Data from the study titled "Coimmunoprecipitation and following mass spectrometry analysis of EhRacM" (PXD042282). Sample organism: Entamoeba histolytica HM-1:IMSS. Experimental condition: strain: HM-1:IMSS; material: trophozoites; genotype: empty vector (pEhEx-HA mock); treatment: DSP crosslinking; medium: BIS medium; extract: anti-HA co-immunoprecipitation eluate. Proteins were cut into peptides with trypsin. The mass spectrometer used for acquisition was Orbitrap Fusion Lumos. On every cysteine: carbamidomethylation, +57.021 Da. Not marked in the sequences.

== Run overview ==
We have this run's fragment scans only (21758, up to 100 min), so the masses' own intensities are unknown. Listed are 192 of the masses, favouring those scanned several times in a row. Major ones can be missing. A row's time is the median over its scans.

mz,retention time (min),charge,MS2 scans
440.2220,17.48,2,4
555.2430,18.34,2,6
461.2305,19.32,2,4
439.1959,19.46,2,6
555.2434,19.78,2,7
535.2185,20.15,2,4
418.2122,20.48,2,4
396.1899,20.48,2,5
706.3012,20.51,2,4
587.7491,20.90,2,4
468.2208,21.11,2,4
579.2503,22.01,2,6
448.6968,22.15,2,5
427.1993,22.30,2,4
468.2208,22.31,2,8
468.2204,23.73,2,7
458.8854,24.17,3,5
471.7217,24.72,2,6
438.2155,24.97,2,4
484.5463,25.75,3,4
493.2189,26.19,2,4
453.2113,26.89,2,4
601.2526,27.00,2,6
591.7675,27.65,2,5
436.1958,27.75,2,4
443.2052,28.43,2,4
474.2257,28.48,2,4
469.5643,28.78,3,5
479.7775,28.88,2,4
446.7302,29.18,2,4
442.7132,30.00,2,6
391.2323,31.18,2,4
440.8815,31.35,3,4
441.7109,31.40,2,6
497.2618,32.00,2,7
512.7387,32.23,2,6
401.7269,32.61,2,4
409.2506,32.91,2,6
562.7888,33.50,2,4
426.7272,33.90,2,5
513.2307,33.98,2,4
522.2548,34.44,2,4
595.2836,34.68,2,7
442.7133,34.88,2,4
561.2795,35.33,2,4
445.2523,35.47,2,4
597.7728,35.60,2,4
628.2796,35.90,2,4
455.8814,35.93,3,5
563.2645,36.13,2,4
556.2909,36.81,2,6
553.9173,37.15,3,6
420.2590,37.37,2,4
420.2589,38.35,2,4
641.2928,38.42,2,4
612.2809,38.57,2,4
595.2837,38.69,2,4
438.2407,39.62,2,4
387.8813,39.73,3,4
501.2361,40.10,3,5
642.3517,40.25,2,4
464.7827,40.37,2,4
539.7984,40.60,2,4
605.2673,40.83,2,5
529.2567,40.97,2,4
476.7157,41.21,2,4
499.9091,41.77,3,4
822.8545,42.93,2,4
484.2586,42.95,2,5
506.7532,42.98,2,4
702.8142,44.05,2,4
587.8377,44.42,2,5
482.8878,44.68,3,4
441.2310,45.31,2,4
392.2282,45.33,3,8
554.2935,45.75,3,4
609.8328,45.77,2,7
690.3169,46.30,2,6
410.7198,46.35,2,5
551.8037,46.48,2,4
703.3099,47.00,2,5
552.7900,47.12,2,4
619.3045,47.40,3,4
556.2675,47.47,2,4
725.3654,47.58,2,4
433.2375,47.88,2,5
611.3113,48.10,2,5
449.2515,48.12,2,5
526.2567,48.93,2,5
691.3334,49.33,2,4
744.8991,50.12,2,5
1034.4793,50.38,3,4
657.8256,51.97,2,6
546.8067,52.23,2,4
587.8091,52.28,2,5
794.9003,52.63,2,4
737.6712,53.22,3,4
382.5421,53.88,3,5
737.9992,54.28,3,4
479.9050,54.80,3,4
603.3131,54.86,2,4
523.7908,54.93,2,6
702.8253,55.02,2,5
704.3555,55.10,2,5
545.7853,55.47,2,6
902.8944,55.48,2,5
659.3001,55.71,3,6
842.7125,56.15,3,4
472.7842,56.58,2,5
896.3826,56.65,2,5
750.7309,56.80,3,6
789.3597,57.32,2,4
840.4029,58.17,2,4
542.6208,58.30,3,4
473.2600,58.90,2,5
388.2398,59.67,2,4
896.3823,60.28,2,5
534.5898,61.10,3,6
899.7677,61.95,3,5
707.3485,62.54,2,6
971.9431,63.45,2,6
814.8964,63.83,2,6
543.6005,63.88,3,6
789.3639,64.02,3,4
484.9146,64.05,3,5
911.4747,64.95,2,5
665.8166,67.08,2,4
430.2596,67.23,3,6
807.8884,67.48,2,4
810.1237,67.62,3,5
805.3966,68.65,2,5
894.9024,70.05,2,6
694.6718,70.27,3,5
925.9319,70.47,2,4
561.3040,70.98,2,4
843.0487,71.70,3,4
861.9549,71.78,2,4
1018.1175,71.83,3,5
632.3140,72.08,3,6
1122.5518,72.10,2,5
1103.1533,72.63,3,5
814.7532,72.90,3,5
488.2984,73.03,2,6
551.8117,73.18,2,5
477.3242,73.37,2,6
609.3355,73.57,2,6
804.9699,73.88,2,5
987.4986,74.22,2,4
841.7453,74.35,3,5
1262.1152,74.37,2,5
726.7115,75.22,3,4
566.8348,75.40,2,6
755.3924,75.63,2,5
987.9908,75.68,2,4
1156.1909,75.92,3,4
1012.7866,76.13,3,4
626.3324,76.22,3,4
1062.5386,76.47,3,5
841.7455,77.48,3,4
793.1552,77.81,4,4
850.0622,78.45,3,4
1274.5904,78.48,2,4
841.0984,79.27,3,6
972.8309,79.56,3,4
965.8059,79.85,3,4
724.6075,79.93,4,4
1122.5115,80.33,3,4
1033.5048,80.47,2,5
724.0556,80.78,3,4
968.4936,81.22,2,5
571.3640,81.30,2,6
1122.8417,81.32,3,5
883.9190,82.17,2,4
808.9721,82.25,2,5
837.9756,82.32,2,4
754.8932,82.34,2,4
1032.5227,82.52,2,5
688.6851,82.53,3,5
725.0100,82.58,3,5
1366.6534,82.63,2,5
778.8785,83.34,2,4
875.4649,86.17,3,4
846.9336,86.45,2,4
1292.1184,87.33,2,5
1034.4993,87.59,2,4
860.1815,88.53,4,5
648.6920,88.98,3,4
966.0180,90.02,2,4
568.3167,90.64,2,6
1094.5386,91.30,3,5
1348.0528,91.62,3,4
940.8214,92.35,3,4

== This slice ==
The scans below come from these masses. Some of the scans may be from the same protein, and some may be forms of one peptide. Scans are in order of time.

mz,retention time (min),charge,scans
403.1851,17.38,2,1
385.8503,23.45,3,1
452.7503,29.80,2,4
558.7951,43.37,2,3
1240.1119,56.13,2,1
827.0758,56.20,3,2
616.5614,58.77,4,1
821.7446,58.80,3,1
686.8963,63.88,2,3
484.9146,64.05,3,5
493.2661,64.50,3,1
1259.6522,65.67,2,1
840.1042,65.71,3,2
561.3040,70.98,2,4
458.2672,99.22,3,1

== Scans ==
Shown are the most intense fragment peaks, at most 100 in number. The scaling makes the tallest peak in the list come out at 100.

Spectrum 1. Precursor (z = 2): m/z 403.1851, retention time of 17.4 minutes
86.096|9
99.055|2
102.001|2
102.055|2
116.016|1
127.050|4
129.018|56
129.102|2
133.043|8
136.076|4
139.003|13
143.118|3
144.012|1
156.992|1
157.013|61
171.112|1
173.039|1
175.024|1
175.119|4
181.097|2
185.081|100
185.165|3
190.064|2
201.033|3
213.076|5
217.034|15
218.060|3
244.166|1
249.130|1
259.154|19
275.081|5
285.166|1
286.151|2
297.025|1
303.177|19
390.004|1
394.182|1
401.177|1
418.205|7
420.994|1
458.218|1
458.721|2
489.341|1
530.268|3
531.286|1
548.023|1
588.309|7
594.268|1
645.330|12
Matched peaks:
y1: 175.119
y2: 303.177
y3: 418.205
y4: 531.286
y5: 588.309
y6: 645.330
b2: 218.060
b3: 275.081
y2-18: 285.166
y2-17: 286.151
y3-17: 401.177
a1: 133.043
a2: 190.064
p-18^2+: 394.182
Imm-L/I: 86.096
First choice: CGGIDQR
ID confidence: very strong, 99%
Other contenders: -
Protein: Elongation factor 1-alpha (EHI_011210, P31018)

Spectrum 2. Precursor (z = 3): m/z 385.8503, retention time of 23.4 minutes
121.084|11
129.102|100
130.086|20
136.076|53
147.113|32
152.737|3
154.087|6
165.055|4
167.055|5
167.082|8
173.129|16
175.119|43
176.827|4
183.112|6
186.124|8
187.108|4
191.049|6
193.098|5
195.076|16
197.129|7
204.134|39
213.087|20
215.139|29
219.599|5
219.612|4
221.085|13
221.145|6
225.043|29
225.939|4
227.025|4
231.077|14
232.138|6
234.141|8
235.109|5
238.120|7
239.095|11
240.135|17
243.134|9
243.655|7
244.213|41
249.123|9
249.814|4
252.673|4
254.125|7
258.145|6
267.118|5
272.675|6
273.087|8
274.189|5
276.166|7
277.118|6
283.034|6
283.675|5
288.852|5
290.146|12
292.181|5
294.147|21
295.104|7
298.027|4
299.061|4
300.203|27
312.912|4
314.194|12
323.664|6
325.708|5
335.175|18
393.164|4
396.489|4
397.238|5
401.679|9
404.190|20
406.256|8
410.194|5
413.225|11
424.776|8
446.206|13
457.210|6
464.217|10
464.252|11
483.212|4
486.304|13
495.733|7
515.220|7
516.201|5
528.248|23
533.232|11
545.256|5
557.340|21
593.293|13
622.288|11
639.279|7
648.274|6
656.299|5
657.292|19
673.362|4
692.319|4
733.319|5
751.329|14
Matched peaks:
y1: 147.113
y2: 204.134
y3: 335.175
y4: 464.217
y6: 622.288
y7: 751.329
b2: 277.118
b6: 692.319
y1-18: 129.102
y1-17: 130.086
y2-18: 186.124
y2-17: 187.108
y4-18: 446.206
y7-18: 733.319
y9-18^2+: 495.733
a2: 249.123
First choice: FEKESAEMGK
ID confidence: very strong, 99%
Other contenders: -
Protein: Elongation factor 1-alpha (EHI_011210, P31018)

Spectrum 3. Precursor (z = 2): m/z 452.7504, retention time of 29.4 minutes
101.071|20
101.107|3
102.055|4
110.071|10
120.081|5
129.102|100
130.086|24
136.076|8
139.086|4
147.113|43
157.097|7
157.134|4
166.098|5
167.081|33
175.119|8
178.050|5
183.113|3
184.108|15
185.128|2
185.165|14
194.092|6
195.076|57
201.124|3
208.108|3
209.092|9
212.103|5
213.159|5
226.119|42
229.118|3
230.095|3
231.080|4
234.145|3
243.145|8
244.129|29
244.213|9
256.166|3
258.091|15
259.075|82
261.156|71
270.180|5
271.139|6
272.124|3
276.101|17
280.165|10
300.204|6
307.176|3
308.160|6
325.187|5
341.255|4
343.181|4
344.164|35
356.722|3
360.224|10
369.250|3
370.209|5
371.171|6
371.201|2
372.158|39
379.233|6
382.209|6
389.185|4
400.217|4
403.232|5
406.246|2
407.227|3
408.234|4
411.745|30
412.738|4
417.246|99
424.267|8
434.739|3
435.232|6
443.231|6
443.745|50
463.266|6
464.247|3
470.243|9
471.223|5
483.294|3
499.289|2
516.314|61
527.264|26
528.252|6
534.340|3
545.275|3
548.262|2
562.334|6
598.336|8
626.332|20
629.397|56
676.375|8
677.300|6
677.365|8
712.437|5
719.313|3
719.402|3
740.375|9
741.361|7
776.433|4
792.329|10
Matched peaks:
y1: 147.113
y2: 261.156
y3: 360.224
y4: 417.246
y5: 516.314
y6: 629.397
y7: 776.433
b2: 276.101
b3: 389.185
b5: 545.275
y1-18: 129.102
y1-17: 130.086
y2-18: 243.145
y2-17: 244.129
y4-17: 400.217
y5-17: 499.289
y7-64: 712.437
b2-64: 212.103
b2-18: 258.091
b2-17: 259.075
b3-64: 325.187
b3-18: 371.171
b3-17: 372.158
b4-18: 470.243
b4-17: 471.223
b5-18: 527.264
b5-17: 528.252
b6-18: 626.332
b7-18: 740.375
b7-17: 741.361
a1: 101.071
p-18^2+: 443.745
internal VG: 157.097
internal IV-28: 185.165
internal IV: 213.159
internal VGV: 256.166
internal IVG: 270.180
internal GVN: 271.139
internal IVGV: 369.250
internal VGVN: 370.209
Imm-K: 101.107
First choice: QM[Oxidation]IVGVNK
ID confidence: very strong, 99%
Other contenders: -
Protein: Elongation factor 1-alpha (EHI_011210, P31018)

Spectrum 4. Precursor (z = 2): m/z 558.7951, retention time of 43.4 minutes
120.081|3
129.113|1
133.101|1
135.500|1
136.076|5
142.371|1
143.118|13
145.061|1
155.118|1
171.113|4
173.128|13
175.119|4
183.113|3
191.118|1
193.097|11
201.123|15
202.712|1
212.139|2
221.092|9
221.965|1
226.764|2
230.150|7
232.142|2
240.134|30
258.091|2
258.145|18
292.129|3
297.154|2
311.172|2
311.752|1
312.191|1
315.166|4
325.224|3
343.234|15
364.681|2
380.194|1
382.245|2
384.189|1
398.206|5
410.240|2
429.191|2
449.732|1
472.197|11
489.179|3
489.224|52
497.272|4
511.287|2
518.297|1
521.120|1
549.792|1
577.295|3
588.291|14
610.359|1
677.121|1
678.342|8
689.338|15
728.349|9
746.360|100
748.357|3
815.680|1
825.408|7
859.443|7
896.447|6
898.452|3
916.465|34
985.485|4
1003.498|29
Matched peaks:
y1: 175.119
y2: 232.142
y4: 489.224
y5: 588.291
y6: 689.338
y7: 746.360
y8: 859.443
y9: 916.465
y10: 1003.498
b2: 201.123
b3: 258.145
y4-17: 472.197
y7-18: 728.349
y7-18^2+: 364.681
y9-18: 898.452
y9-18^2+: 449.732
y10-18: 985.485
b2-18: 183.113
b3-18: 240.134
b5-18: 410.240
b6-18: 511.287
b7-18: 610.359
a2: 173.128
a3: 230.150
p-18^2+: 549.792
internal GI-28: 143.118
internal SG: 145.061
internal GI: 171.113
internal PC: 258.091
internal SGIG: 315.166
Imm-R: 129.113
First choice: ISGIGTVPCGR
ID confidence: very strong, 99%
Other contenders: -
Protein: a variant or close relative of Elongation factor 1-alpha (EHI_011210, P31018)
Likely interfering peptide: GYAFTTTAER [z=2] - b2 221.092, b3 292.129, y5 577.295, y6 678.342, y7 825.408, y8 896.447

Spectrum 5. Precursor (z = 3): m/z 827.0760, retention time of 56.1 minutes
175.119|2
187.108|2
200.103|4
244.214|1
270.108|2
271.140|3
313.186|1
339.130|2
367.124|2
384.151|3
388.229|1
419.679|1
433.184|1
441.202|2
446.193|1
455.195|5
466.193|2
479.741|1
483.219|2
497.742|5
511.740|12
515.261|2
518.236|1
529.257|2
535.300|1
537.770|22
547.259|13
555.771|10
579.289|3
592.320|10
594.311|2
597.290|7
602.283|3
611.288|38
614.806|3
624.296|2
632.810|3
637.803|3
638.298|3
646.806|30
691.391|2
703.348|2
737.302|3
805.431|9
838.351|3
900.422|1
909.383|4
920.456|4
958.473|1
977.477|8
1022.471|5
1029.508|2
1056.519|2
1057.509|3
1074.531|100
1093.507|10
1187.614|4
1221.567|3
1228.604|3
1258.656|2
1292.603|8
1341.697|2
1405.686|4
Matched peaks:
y1: 175.119
y3: 388.229
y4: 535.300
y5: 592.320
y6: 691.391
y7: 805.431
y8: 920.456
y9: 977.477
y10: 1074.531
y10^2+: 537.770
y11: 1187.614
y11^2+: 594.311
y12: 1258.656
b2: 187.108
b6: 737.302
b7: 838.351
b7^2+: 419.679
b8: 909.383
b8^2+: 455.195
b9: 1022.471
b9^2+: 511.740
b10: 1093.507
b10^2+: 547.259
b11: 1221.567
b11^2+: 611.288
b12: 1292.603
b12^2+: 646.806
b13: 1405.686
b13^2+: 703.348
y10-18: 1056.519
y10-17: 1057.509
y10-17^2+: 529.257
b8-18^2+: 446.193
b9-64: 958.473
b10-64: 1029.508
b11-18^2+: 602.283
b12-64: 1228.604
b12-18^2+: 637.803
b12-17^2+: 638.298
b13-64: 1341.697
internal AQ: 200.103
internal PGD: 270.108
internal AQA: 271.140
internal LAQ: 313.186
internal PGDN: 384.151
internal PGDNV: 483.219
First choice: SVEM[Oxidation]HHTALAQAIPGDNVGFNVR
ID confidence: very strong, 99%
Other contenders: -
Protein: a variant or close relative of Elongation factor 1-alpha (EHI_011210, P31018)

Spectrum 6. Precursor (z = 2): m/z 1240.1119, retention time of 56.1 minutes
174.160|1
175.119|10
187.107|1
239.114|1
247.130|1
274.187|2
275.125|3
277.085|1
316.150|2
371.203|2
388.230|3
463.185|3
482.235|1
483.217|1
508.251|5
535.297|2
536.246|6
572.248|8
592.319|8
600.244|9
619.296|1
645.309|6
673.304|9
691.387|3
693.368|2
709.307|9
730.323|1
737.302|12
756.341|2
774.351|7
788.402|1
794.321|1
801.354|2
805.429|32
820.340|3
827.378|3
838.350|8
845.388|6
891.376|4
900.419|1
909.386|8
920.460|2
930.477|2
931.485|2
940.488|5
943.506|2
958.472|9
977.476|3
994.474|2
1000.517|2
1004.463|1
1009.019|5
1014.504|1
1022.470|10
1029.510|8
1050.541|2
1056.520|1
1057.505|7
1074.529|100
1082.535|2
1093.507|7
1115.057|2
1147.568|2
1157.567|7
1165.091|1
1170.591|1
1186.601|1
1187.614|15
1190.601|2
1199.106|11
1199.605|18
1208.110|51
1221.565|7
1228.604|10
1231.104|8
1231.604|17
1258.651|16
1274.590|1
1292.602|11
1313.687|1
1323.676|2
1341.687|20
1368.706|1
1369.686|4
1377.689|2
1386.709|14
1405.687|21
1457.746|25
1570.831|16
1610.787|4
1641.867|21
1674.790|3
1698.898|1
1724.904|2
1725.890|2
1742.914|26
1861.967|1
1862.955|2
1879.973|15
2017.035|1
Same neutral mass as scan 5, in a different charge state and at about the same time. Recurring here: that scan's y5, y6, y7, y8, y9, y10, y11 and y12.
Matched peaks:
y1: 175.119
y2: 274.187
y3: 388.230
y4: 535.297
y5: 592.319
y6: 691.387
y7: 805.429
y8: 920.460
y9: 977.476
y10: 1074.529
y11: 1187.614
y12: 1258.651
y13: 1386.709
y14: 1457.746
y15: 1570.831
y16: 1641.867
y17: 1742.914
y18: 1879.973
y18^2+: 940.488
y19: 2017.035
y19^2+: 1009.019
y20^2+: 1082.535
b2: 187.107
b3: 316.150
b4: 463.185
b5: 600.244
b6: 737.302
b7: 838.350
b8: 909.386
b9: 1022.470
b10: 1093.507
b11: 1221.565
b12: 1292.602
b13: 1405.687
b16: 1674.790
y3-17: 371.203
y7-17: 788.402
y10-18: 1056.520
y10-17: 1057.505
y11-17: 1170.591
y13-18: 1368.706
y13-17: 1369.686
y17-18: 1724.904
y17-17: 1725.890
y18-18: 1861.967
y18-17: 1862.955
y18-18^2+: 931.485
y20-64^2+: 1050.541
b5-64: 536.246
b6-64: 673.304
b7-64: 774.351
b7-18: 820.340
b8-64: 845.388
b8-18: 891.376
b9-64: 958.472
b9-18: 1004.463
b10-64: 1029.510
b11-64: 1157.567
b12-64: 1228.604
b12-18: 1274.590
b13-64: 1341.687
b16-64: 1610.787
a5: 572.248
a6: 709.307
a9: 994.474
a13: 1377.689
p-64^2+: 1208.110
p-18^2+: 1231.104
p-17^2+: 1231.604
internal HT: 239.114
internal HH-28: 247.130
internal HH: 275.125
internal EM[Oxidation]: 277.085
internal PGDNV: 483.217
First choice: SVEM[Oxidation]HHTALAQAIPGDNVGFNVR
ID confidence: very strong, 99%
Other contenders: -
Protein: a variant or close relative of Elongation factor 1-alpha (EHI_011210, P31018)

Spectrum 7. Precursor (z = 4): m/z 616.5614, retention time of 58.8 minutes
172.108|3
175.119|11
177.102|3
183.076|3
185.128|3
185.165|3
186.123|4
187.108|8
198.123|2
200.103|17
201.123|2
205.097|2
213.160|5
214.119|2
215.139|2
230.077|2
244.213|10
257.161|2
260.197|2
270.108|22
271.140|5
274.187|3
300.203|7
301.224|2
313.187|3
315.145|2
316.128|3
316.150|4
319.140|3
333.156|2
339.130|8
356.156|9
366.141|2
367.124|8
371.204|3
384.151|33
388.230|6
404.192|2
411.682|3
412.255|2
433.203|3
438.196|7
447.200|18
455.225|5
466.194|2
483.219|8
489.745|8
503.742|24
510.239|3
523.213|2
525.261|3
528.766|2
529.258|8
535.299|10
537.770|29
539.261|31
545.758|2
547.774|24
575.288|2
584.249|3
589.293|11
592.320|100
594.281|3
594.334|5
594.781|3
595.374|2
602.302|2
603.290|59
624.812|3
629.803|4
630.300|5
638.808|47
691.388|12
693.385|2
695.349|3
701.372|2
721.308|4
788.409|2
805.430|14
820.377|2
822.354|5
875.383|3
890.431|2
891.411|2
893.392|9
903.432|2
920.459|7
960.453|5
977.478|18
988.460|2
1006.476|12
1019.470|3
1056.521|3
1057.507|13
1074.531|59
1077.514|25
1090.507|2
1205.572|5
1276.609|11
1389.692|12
Compared with scan 5, the neutral mass is about 15.99 Da lighter. The peaks in common include scan 5's y4, y5, y6, y7, y8, y9, y10 and y10^2+. Moved by the same mass, divided by the ion's charge: that scan's b6 to 721.308, b7 to 822.354, b7^2+ to 411.682, b8 to 893.392, b8^2+ to 447.200.
Matched peaks:
y1: 175.119
y2: 274.187
y3: 388.230
y4: 535.299
y5: 592.320
y6: 691.388
y7: 805.430
y8: 920.459
y9: 977.478
y10: 1074.531
y10^2+: 537.770
b2: 187.108
b3: 316.150
b5: 584.249
b6: 721.308
b7: 822.354
b7^2+: 411.682
b8: 893.392
b8^2+: 447.200
b9: 1006.476
b9^2+: 503.742
b10: 1077.514
b10^2+: 539.261
b11: 1205.572
b11^2+: 603.290
b12: 1276.609
b12^2+: 638.808
b13: 1389.692
b13^2+: 695.349
y2-17: 257.161
y3-17: 371.204
y5-17: 575.288
y7-17: 788.409
y8-17: 903.432
y9-17: 960.453
y10-18: 1056.521
y10-17: 1057.507
y10-18^2+: 528.766
y10-17^2+: 529.258
b8-18: 875.383
b8-18^2+: 438.196
b9-18: 988.460
b11-18^2+: 594.281
b11-17^2+: 594.781
b12-18^2+: 629.803
b12-17^2+: 630.300
internal AQ-28: 172.108
internal GF-28: 177.102
internal AL: 185.128
internal NV-28: 186.123
internal AQ: 200.103
internal GF: 205.097
internal NV: 214.119
internal DN: 230.077
internal PGD: 270.108
internal AQA: 271.140
internal LAQ: 313.187
internal GFN: 319.140
internal PGDN: 384.151
internal PGDNV: 483.219
First choice: SVEMHHTALAQAIPGDNVGFNVR
ID confidence: very strong, 99%
Other contenders: -
Protein: a variant or close relative of Elongation factor 1-alpha (EHI_011210, P31018)

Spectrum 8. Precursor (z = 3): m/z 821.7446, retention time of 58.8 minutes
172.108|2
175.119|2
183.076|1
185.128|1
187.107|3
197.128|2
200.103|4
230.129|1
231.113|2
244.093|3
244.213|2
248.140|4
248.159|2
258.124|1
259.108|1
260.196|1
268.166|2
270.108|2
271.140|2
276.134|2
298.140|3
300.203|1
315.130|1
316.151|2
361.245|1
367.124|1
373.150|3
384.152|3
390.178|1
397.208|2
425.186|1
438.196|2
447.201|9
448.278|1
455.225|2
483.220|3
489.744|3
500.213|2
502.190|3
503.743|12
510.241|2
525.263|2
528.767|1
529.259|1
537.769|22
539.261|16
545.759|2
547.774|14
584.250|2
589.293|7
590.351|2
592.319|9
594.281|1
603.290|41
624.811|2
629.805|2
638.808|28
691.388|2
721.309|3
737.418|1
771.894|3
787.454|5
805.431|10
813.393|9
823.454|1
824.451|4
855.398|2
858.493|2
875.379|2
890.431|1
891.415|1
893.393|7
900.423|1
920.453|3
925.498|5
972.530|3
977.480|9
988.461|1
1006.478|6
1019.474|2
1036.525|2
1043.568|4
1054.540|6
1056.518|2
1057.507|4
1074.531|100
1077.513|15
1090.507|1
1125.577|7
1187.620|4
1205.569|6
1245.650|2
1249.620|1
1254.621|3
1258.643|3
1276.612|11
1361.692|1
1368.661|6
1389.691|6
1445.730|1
The same neutral mass as scan 7, in a different charge state and at about the same time. Shared peaks include scan 7's y1, y5, y6, y7, y8, y9, y10 and y10^2+.
Matched peaks:
y1: 175.119
y5: 592.319
y6: 691.388
y7: 805.431
y8: 920.453
y9: 977.480
y10: 1074.531
y10^2+: 537.769
y11: 1187.620
y12: 1258.643
b2: 187.107
b3: 316.151
b5: 584.250
b6: 721.309
b8: 893.393
b8^2+: 447.201
b9: 1006.478
b9^2+: 503.743
b10: 1077.513
b10^2+: 539.261
b11: 1205.569
b11^2+: 603.290
b12: 1276.612
b12^2+: 638.808
b13: 1389.691
y10-18: 1056.518
y10-17: 1057.507
y10-18^2+: 528.767
y10-17^2+: 529.259
b3-18: 298.140
b8-18: 875.379
b8-18^2+: 438.196
b9-18: 988.461
b11-18^2+: 594.281
b12-18^2+: 629.805
a13: 1361.692
internal AQ-28: 172.108
internal AL: 185.128
internal AQ: 200.103
internal IPG: 268.166
internal PGD: 270.108
internal AQA: 271.140
internal PGDN: 384.152
internal PGDNV: 483.220
First choice: SVEMHHTALAQAIPGDNVGFNVR
ID confidence: very strong, 99%
Other contenders: -
Protein: a variant or close relative of Elongation factor 1-alpha (EHI_011210, P31018)
Likely interfering peptide: QFNEAETSFTQTLK [z=2] - y2 260.196, b2 276.134, y3 361.245, b3 390.178, y5 590.351, y6 737.418, y7 824.451, y8 925.498, y9 1054.540, y10 1125.577, y11 1254.621, y12 1368.661

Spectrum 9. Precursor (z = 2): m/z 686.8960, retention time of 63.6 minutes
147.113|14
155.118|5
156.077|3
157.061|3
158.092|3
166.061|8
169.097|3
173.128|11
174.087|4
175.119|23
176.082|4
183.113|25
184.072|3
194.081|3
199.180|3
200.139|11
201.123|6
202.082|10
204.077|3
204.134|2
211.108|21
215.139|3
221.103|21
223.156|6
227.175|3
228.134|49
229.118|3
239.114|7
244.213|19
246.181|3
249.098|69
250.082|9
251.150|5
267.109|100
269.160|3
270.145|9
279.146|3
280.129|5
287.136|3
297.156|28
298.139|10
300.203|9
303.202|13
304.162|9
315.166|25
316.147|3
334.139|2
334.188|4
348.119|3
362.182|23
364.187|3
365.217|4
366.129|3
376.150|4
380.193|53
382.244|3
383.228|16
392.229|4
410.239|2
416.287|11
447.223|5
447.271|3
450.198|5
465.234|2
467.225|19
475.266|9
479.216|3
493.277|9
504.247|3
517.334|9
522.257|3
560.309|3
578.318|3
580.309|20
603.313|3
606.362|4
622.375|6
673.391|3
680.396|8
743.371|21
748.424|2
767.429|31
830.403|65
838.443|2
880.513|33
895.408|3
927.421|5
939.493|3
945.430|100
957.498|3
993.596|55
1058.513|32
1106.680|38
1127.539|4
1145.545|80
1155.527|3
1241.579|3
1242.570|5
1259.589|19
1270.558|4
Matched peaks:
y1: 147.113
y2: 246.181
y3: 303.202
y4: 416.287
y5: 517.334
y6: 680.396
y7: 767.429
y8: 880.513
y9: 993.596
y10: 1106.680
y11^2+: 622.375
b2: 267.109
b3: 380.193
b4: 493.277
b5: 606.362
b8: 957.498
b2-18: 249.098
b3-18: 362.182
b4-18: 475.266
b7-18: 838.443
b8-18: 939.493
a2: 239.114
internal LSY: 364.187
internal LSYT: 465.234
First choice: EHILLSYTLGVK
ID confidence: very strong, 99%
Other contenders: -
Protein: Elongation factor 1-alpha (EHI_011210, P31018)
Likely interfering peptide: LNSLDSYLYER [z=2] - y1 175.119, b2 228.134, y2 304.162, b3 315.166, y3 467.225, y4 580.309, y5 743.371, y6 830.403, y7 945.430, y8 1058.513, y9 1145.545, y10 1259.589

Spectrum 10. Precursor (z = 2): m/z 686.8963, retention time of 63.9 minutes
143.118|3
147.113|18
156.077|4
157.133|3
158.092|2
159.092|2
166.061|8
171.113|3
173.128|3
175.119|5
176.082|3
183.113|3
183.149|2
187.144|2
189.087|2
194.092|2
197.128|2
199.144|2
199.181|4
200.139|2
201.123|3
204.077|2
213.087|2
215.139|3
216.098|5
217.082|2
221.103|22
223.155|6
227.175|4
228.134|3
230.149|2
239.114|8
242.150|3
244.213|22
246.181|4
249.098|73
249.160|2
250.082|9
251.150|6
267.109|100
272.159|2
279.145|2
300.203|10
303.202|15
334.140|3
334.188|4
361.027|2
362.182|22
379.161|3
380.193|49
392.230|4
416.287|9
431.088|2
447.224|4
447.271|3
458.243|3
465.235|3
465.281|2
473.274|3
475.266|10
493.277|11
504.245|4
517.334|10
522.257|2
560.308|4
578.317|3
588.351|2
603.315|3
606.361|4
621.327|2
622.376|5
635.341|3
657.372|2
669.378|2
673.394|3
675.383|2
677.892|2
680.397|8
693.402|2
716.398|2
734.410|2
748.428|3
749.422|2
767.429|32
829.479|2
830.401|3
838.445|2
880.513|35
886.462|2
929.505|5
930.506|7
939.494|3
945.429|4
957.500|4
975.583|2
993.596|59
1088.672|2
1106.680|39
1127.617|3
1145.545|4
Same precursor as scan 9 and at about the same time. The peaks in common include that scan's y4, y5, y6, y7, y8, y9, y10 and y11^2+.
Matched peaks:
y1: 147.113
y2: 246.181
y3: 303.202
y4: 416.287
y5: 517.334
y6: 680.397
y7: 767.429
y8: 880.513
y9: 993.596
y10: 1106.680
y11^2+: 622.376
b2: 267.109
b3: 380.193
b4: 493.277
b5: 606.361
b8: 957.500
b10: 1127.617
y7-18: 749.422
y9-18: 975.583
y10-18: 1088.672
b2-18: 249.098
b3-18: 362.182
b4-18: 475.266
b5-18: 588.351
b6-18: 675.383
b7-18: 838.445
b8-18: 939.494
a2: 239.114
a4: 465.281
a8: 929.505
p-18^2+: 677.892
internal LG-28: 143.118
internal LG: 171.113
internal LS-28: 173.128
internal LS-18: 183.113
internal TL-28: 187.144
internal TL-18: 197.128
internal IL-28: 199.181
internal LS: 201.123
internal TL: 215.139
internal HI-28: 223.155
internal IL: 227.175
internal HI: 251.150
internal TLG: 272.159
internal LSYT: 465.235
First choice: EHILLSYTLGVK
ID confidence: very strong, 99%
Other contenders: -
Protein: Elongation factor 1-alpha (EHI_011210, P31018)

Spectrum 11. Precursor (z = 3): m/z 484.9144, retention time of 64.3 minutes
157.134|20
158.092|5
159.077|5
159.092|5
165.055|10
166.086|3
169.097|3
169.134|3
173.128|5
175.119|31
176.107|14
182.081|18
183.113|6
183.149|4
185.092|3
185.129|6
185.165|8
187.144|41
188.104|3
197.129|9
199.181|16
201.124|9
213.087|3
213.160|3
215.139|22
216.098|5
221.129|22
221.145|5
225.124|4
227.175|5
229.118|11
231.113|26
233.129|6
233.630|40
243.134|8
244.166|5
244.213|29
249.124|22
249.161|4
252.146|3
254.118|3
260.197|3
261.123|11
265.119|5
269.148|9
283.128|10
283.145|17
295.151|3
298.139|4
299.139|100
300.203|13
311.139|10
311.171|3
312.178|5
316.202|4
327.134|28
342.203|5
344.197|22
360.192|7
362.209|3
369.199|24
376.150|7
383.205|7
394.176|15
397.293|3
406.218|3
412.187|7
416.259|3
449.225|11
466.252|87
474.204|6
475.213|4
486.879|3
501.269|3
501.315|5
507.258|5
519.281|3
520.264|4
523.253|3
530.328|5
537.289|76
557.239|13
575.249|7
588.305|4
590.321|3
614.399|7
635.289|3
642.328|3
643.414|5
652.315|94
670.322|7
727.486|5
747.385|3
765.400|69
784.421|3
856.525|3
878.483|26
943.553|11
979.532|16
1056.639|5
Matched peaks:
y1: 175.119
y2: 312.178
y3: 369.199
y4: 466.252
y4^2+: 233.630
y5: 537.289
y5^2+: 269.148
y6: 652.315
y7: 765.400
y7^2+: 383.205
y8: 878.483
y9: 979.532
b2: 327.134
b3: 474.204
b4: 575.249
y1-17: 158.092
y2-17: 295.151
y4-17: 449.225
y5-17: 520.264
y6-17: 635.289
y7-18: 747.385
b4-18: 557.239
b5-18: 670.322
a2: 299.139
internal AP: 169.097
internal TI-28: 187.144
internal TI-18: 197.129
internal II-28: 199.181
internal ID-28: 201.124
internal TI: 215.139
internal FT-28: 221.129
internal II: 227.175
internal ID: 229.118
internal FT-18: 231.113
internal FT: 249.124
internal YF-28: 283.145
internal YF: 311.139
internal IID: 342.203
internal FTI-18: 344.197
internal FTI: 362.209
internal YFT-18: 394.176
internal YFT: 412.187
First choice: YYFTIIDAPGHR
ID confidence: very strong, 99%
Other contenders: -
Protein: Elongation factor 1-alpha (EHI_011210, P31018)

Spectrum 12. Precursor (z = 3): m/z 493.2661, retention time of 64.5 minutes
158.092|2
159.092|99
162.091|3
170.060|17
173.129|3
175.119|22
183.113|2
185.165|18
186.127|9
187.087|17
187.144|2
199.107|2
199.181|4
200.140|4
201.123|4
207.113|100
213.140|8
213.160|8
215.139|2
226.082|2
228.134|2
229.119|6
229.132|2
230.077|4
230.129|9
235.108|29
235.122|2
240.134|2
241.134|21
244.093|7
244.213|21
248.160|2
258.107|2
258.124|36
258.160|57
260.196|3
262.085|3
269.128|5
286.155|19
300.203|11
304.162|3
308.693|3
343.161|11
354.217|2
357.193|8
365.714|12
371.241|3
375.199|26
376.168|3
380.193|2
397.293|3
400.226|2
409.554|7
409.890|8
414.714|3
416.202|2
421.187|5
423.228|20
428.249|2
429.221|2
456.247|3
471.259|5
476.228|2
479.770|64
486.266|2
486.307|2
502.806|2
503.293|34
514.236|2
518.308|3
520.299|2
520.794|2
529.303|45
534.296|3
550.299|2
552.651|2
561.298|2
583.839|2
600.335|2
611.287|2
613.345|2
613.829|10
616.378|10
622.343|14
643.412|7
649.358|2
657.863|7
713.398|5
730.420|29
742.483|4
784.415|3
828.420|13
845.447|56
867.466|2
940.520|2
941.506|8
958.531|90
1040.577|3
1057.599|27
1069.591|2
Matched peaks:
y1: 175.119
y2: 304.162
y3: 375.199
y4: 503.293
y5: 616.378
y5^2+: 308.693
y6: 730.420
y6^2+: 365.714
y7: 845.447
y7^2+: 423.228
y8: 958.531
y8^2+: 479.770
y9: 1057.599
y9^2+: 529.303
y10^2+: 622.343
y11^2+: 657.863
b2: 235.108
b3: 421.187
y1-17: 158.092
y4-17: 486.266
y6-17: 713.398
y7-17: 828.420
y7-17^2+: 414.714
y8-18: 940.520
y8-17: 941.506
y8-17^2+: 471.259
y9-17: 1040.577
y9-18^2+: 520.299
y9-17^2+: 520.794
y10-17^2+: 613.829
a2: 207.113
internal VL-28: 185.165
internal KA: 200.140
internal LD-28: 201.123
internal VL: 213.160
internal NL: 228.134
internal LD: 229.119
internal DN: 230.077
internal AW-28: 230.129
internal AW: 258.124
internal WV-28: 258.160
internal WV: 286.155
internal AWV: 357.193
Imm-W: 159.092
First choice: YAWVLDNLKAER
ID confidence: very strong, 99%
Other contenders: -
Protein: Elongation factor 1-alpha (EHI_011210, P31018)
Likely interfering peptide: DQVIELLR [z=2] - b2 244.093, b3 343.161, b4 456.247, y5 643.412, y6 742.483

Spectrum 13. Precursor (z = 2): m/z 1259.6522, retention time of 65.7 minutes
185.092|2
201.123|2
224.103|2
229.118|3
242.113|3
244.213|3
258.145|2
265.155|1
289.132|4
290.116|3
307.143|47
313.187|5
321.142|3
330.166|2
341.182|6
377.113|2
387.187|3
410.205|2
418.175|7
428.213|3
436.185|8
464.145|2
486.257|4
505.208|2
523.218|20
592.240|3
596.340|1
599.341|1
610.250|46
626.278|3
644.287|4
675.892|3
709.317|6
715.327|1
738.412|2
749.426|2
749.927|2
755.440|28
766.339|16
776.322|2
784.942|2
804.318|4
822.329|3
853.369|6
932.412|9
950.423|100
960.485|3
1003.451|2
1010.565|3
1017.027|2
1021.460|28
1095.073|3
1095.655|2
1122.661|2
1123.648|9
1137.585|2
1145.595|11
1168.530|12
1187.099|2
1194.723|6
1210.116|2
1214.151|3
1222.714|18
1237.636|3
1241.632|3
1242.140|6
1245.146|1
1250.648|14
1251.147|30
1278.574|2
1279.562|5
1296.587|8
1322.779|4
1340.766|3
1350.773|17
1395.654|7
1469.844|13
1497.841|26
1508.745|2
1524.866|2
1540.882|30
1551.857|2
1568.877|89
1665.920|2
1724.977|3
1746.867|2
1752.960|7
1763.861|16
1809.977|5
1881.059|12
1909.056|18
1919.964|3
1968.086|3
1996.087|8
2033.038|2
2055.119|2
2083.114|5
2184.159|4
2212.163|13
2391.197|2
Matched peaks:
y2: 307.143
y3: 436.185
y4: 523.218
y5: 610.250
y6: 709.317
y7: 766.339
y8: 853.369
y9: 950.423
y10: 1021.460
y11: 1168.530
y12: 1296.587
y13: 1395.654
y14: 1508.745
y17: 1763.861
y18: 1919.964
y18^2+: 960.485
y19: 2033.038
y19^2+: 1017.027
y21^2+: 1095.073
y22^2+: 1145.595
y23^2+: 1210.116
b2: 229.118
b3: 330.166
b4: 387.187
b5: 486.257
b6: 599.341
b7: 755.440
b10: 1010.565
b11: 1123.648
b12: 1222.714
b13: 1350.773
b13^2+: 675.892
b14: 1497.841
b14^2+: 749.426
b15: 1568.877
b15^2+: 784.942
b16: 1665.920
b17: 1752.960
b18: 1809.977
b19: 1909.056
b20: 1996.087
b21: 2083.114
b22: 2212.163
y2-18: 289.132
y2-17: 290.116
y3-18: 418.175
y4-18: 505.208
y5-18: 592.240
y9-18: 932.412
y10-18: 1003.451
y12-18: 1278.574
y12-17: 1279.562
b7-17: 738.412
b15-17: 1551.857
a2: 201.123
a11: 1095.655
a12: 1194.723
a13: 1322.779
a14: 1469.844
a15: 1540.882
a17: 1724.977
a19: 1881.059
a20: 1968.086
a21: 2055.119
a22: 2184.159
p-18^2+: 1250.648
p-17^2+: 1251.147
internal PS: 185.092
internal PSG-18: 224.103
internal PSG: 242.113
internal TGV: 258.145
internal PSGV: 341.182
internal SEC: 377.113
internal PSGVS: 428.213
internal SSEC: 464.145
internal PGTIVQ: 596.340
b14^2+ M+1: 749.927
First choice: VETGVLRPGTIVQFAPSGVSSECK
ID confidence: very strong, 99%
Other contenders: -
Protein: a variant or close relative of Elongation factor 1-alpha (EHI_011210, P31018)

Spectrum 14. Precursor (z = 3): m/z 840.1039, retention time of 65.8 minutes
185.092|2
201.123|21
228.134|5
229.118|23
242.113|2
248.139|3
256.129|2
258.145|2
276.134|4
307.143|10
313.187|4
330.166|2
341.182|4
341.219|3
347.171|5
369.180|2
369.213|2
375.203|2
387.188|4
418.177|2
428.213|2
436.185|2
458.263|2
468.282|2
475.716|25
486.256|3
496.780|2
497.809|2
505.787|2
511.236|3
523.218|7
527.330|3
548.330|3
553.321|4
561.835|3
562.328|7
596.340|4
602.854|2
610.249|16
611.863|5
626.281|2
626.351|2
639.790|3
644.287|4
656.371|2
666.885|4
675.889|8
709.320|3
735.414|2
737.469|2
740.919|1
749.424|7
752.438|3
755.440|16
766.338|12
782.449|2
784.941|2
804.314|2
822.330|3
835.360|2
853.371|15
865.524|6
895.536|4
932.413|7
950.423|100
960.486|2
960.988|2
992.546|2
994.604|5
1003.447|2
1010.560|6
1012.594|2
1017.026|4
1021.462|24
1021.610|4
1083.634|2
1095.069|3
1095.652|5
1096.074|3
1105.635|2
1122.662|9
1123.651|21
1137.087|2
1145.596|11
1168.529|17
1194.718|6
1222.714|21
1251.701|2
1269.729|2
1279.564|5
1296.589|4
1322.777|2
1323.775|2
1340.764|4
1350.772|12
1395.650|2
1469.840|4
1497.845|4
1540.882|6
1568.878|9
The same neutral mass as scan 13, in a different charge state and at about the same time. Shared peaks include that scan's y10, y11, y12, y13, y18^2+, y19^2+, y21^2+ and y22^2+.
Matched peaks:
y2: 307.143
y3: 436.185
y4: 523.218
y5: 610.249
y6: 709.320
y7: 766.338
y8: 853.371
y9: 950.423
y9^2+: 475.716
y10: 1021.462
y10^2+: 511.236
y11: 1168.529
y12: 1296.589
y13: 1395.650
y18^2+: 960.486
y19^2+: 1017.026
y21^2+: 1095.069
y22^2+: 1145.596
b2: 229.118
b3: 330.166
b4: 387.188
b5: 486.256
b7: 755.440
b10: 1010.560
b10^2+: 505.787
b11: 1123.651
b11^2+: 562.328
b12: 1222.714
b12^2+: 611.863
b13: 1350.772
b13^2+: 675.889
b14: 1497.845
b14^2+: 749.424
b15: 1568.878
b15^2+: 784.941
y3-18: 418.177
y8-18: 835.360
y9-18: 932.413
y10-18: 1003.447
y12-17: 1279.564
y12-18^2+: 639.790
y22-17^2+: 1137.087
b4-18: 369.180
b10-18: 992.546
b10-18^2+: 496.780
b11-18: 1105.635
b11-18^2+: 553.321
b12-18^2+: 602.854
b13-18^2+: 666.885
a2: 201.123
a5: 458.263
a11: 1095.652
a12: 1194.718
a13: 1322.777
a14: 1469.840
a15: 1540.882
internal PS: 185.092
internal VQ: 228.134
internal PSG: 242.113
internal QF-28: 248.139
internal PGT: 256.129
internal TGV: 258.145
internal QF: 276.134
internal PSGV: 341.182
internal IVQ: 341.219
internal QFA: 347.171
internal PGTI: 369.213
internal VQF: 375.203
internal PSGVS: 428.213
internal PGTIV: 468.282
internal PGTIVQ: 596.340
y18^2+ M+1: 960.988
a13 M+1: 1323.775
First choice: VETGVLRPGTIVQFAPSGVSSECK
ID confidence: very strong, 99%
Other contenders: -
Protein: a variant or close relative of Elongation factor 1-alpha (EHI_011210, P31018)

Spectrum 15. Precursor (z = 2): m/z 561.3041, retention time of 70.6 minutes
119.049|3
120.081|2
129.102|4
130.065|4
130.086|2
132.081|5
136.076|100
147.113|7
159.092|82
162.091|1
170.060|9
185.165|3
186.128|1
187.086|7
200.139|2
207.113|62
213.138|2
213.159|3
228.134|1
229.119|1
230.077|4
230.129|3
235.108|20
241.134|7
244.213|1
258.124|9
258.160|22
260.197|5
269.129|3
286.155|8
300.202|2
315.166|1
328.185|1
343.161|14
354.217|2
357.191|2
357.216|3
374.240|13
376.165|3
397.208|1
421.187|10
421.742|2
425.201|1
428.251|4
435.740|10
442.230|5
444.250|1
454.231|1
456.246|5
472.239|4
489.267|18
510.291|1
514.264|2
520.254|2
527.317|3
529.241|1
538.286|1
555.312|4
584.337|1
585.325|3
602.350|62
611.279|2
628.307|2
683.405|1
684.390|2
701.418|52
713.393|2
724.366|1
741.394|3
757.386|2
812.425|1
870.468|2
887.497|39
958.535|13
Compared with scan 12, the neutral mass is about 356.18 Da lighter. Recurring here: that scan's b2 and b3. Moved by the same mass: that scan's y4 to 147.113 (y1 here), y5 to 260.197 (y2 here), y6 to 374.240 (y3 here), y7 to 489.267 (y4 here), y8 to 602.350 (y5 here).
Matched peaks:
y1: 147.113
y2: 260.197
y3: 374.240
y4: 489.267
y5: 602.350
y6: 701.418
y7: 887.497
y7^2+: 444.250
y8: 958.535
b2: 235.108
b3: 421.187
b4: 520.254
y1-18: 129.102
y1-17: 130.086
y3-17: 357.216
y4-17: 472.239
y5-18: 584.337
y5-17: 585.325
y6-18: 683.405
y6-17: 684.390
y7-17: 870.468
y7-17^2+: 435.740
a2: 207.113
internal VL-28: 185.165
internal NL-28: 200.139
internal VL: 213.159
internal NL: 228.134
internal LD: 229.119
internal DN: 230.077
internal AW-28: 230.129
internal AW: 258.124
internal WV-28: 258.160
internal WV: 286.155
internal VLD: 328.185
internal LDN: 343.161
internal AWV: 357.191
internal VLDN: 442.230
internal LDNL: 456.246
internal WVLD: 514.264
Imm-Y: 136.076
Imm-W: 159.092
First choice: YAWVLDNLK
ID confidence: very strong, 99%
Other contenders: -
Protein: Elongation factor 1-alpha (EHI_011210, P31018)

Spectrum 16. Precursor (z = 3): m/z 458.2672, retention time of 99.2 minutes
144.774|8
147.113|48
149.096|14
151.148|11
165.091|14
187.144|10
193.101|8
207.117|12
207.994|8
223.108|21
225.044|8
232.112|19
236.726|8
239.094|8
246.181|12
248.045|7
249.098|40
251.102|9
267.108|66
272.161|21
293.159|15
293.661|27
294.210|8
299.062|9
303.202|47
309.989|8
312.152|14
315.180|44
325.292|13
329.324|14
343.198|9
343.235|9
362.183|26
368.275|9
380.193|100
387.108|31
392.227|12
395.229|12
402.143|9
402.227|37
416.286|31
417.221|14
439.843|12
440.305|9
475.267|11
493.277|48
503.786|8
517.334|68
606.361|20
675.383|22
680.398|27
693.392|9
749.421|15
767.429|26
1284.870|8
The same neutral mass as scan 10, at another charge, but 35 min later. Shared peaks include scan 10's b5, y1, y2, y3, y4, y5, y6 and y7.
Matched peaks:
y1: 147.113
y2: 246.181
y3: 303.202
y4: 416.286
y5: 517.334
y6: 680.398
y7: 767.429
b2: 267.108
b3: 380.193
b4: 493.277
b5: 606.361
b6: 693.392
y7-18: 749.421
b2-18: 249.098
b3-18: 362.183
b4-18: 475.267
b6-18: 675.383
internal SY-28: 223.108
internal SY: 251.102
internal TLG: 272.161
First choice: EHILLSYTLGVK
ID confidence: very strong, 99%
Other contenders: -
Protein: Elongation factor 1-alpha (EHI_011210, P31018)

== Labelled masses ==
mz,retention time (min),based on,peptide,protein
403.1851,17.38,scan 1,CGGIDQR,EHI_011210
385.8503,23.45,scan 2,FEKESAEMGK,EHI_011210
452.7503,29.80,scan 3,QM[Oxidation]IVGVNK,EHI_011210
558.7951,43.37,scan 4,ISGIGTVPCGR,a variant or close relative of EHI_011210
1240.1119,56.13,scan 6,SVEM[Oxidation]HHTALAQAIPGDNVGFNVR,a variant or close relative of EHI_011210
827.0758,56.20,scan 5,SVEM[Oxidation]HHTALAQAIPGDNVGFNVR,a variant or close relative of EHI_011210
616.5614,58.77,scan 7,SVEMHHTALAQAIPGDNVGFNVR,a variant or close relative of EHI_011210
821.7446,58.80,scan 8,SVEMHHTALAQAIPGDNVGFNVR,a variant or close relative of EHI_011210
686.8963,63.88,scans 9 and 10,EHILLSYTLGVK,EHI_011210
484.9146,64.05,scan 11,YYFTIIDAPGHR,EHI_011210
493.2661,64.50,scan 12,YAWVLDNLKAER,EHI_011210
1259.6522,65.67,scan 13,VETGVLRPGTIVQFAPSGVSSECK,a variant or close relative of EHI_011210
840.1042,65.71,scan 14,VETGVLRPGTIVQFAPSGVSSECK,a variant or close relative of EHI_011210
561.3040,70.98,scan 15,YAWVLDNLK,EHI_011210
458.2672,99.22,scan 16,EHILLSYTLGVK,EHI_011210

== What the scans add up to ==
- Scans 1, 2, 3, 4, 5, 6, 7, 8, 9, 10, 11, 12, 13, 14, 15 and 16: 10 peptides of Elongation factor 1-alpha (EHI_011210, P31018) or of its close relatives.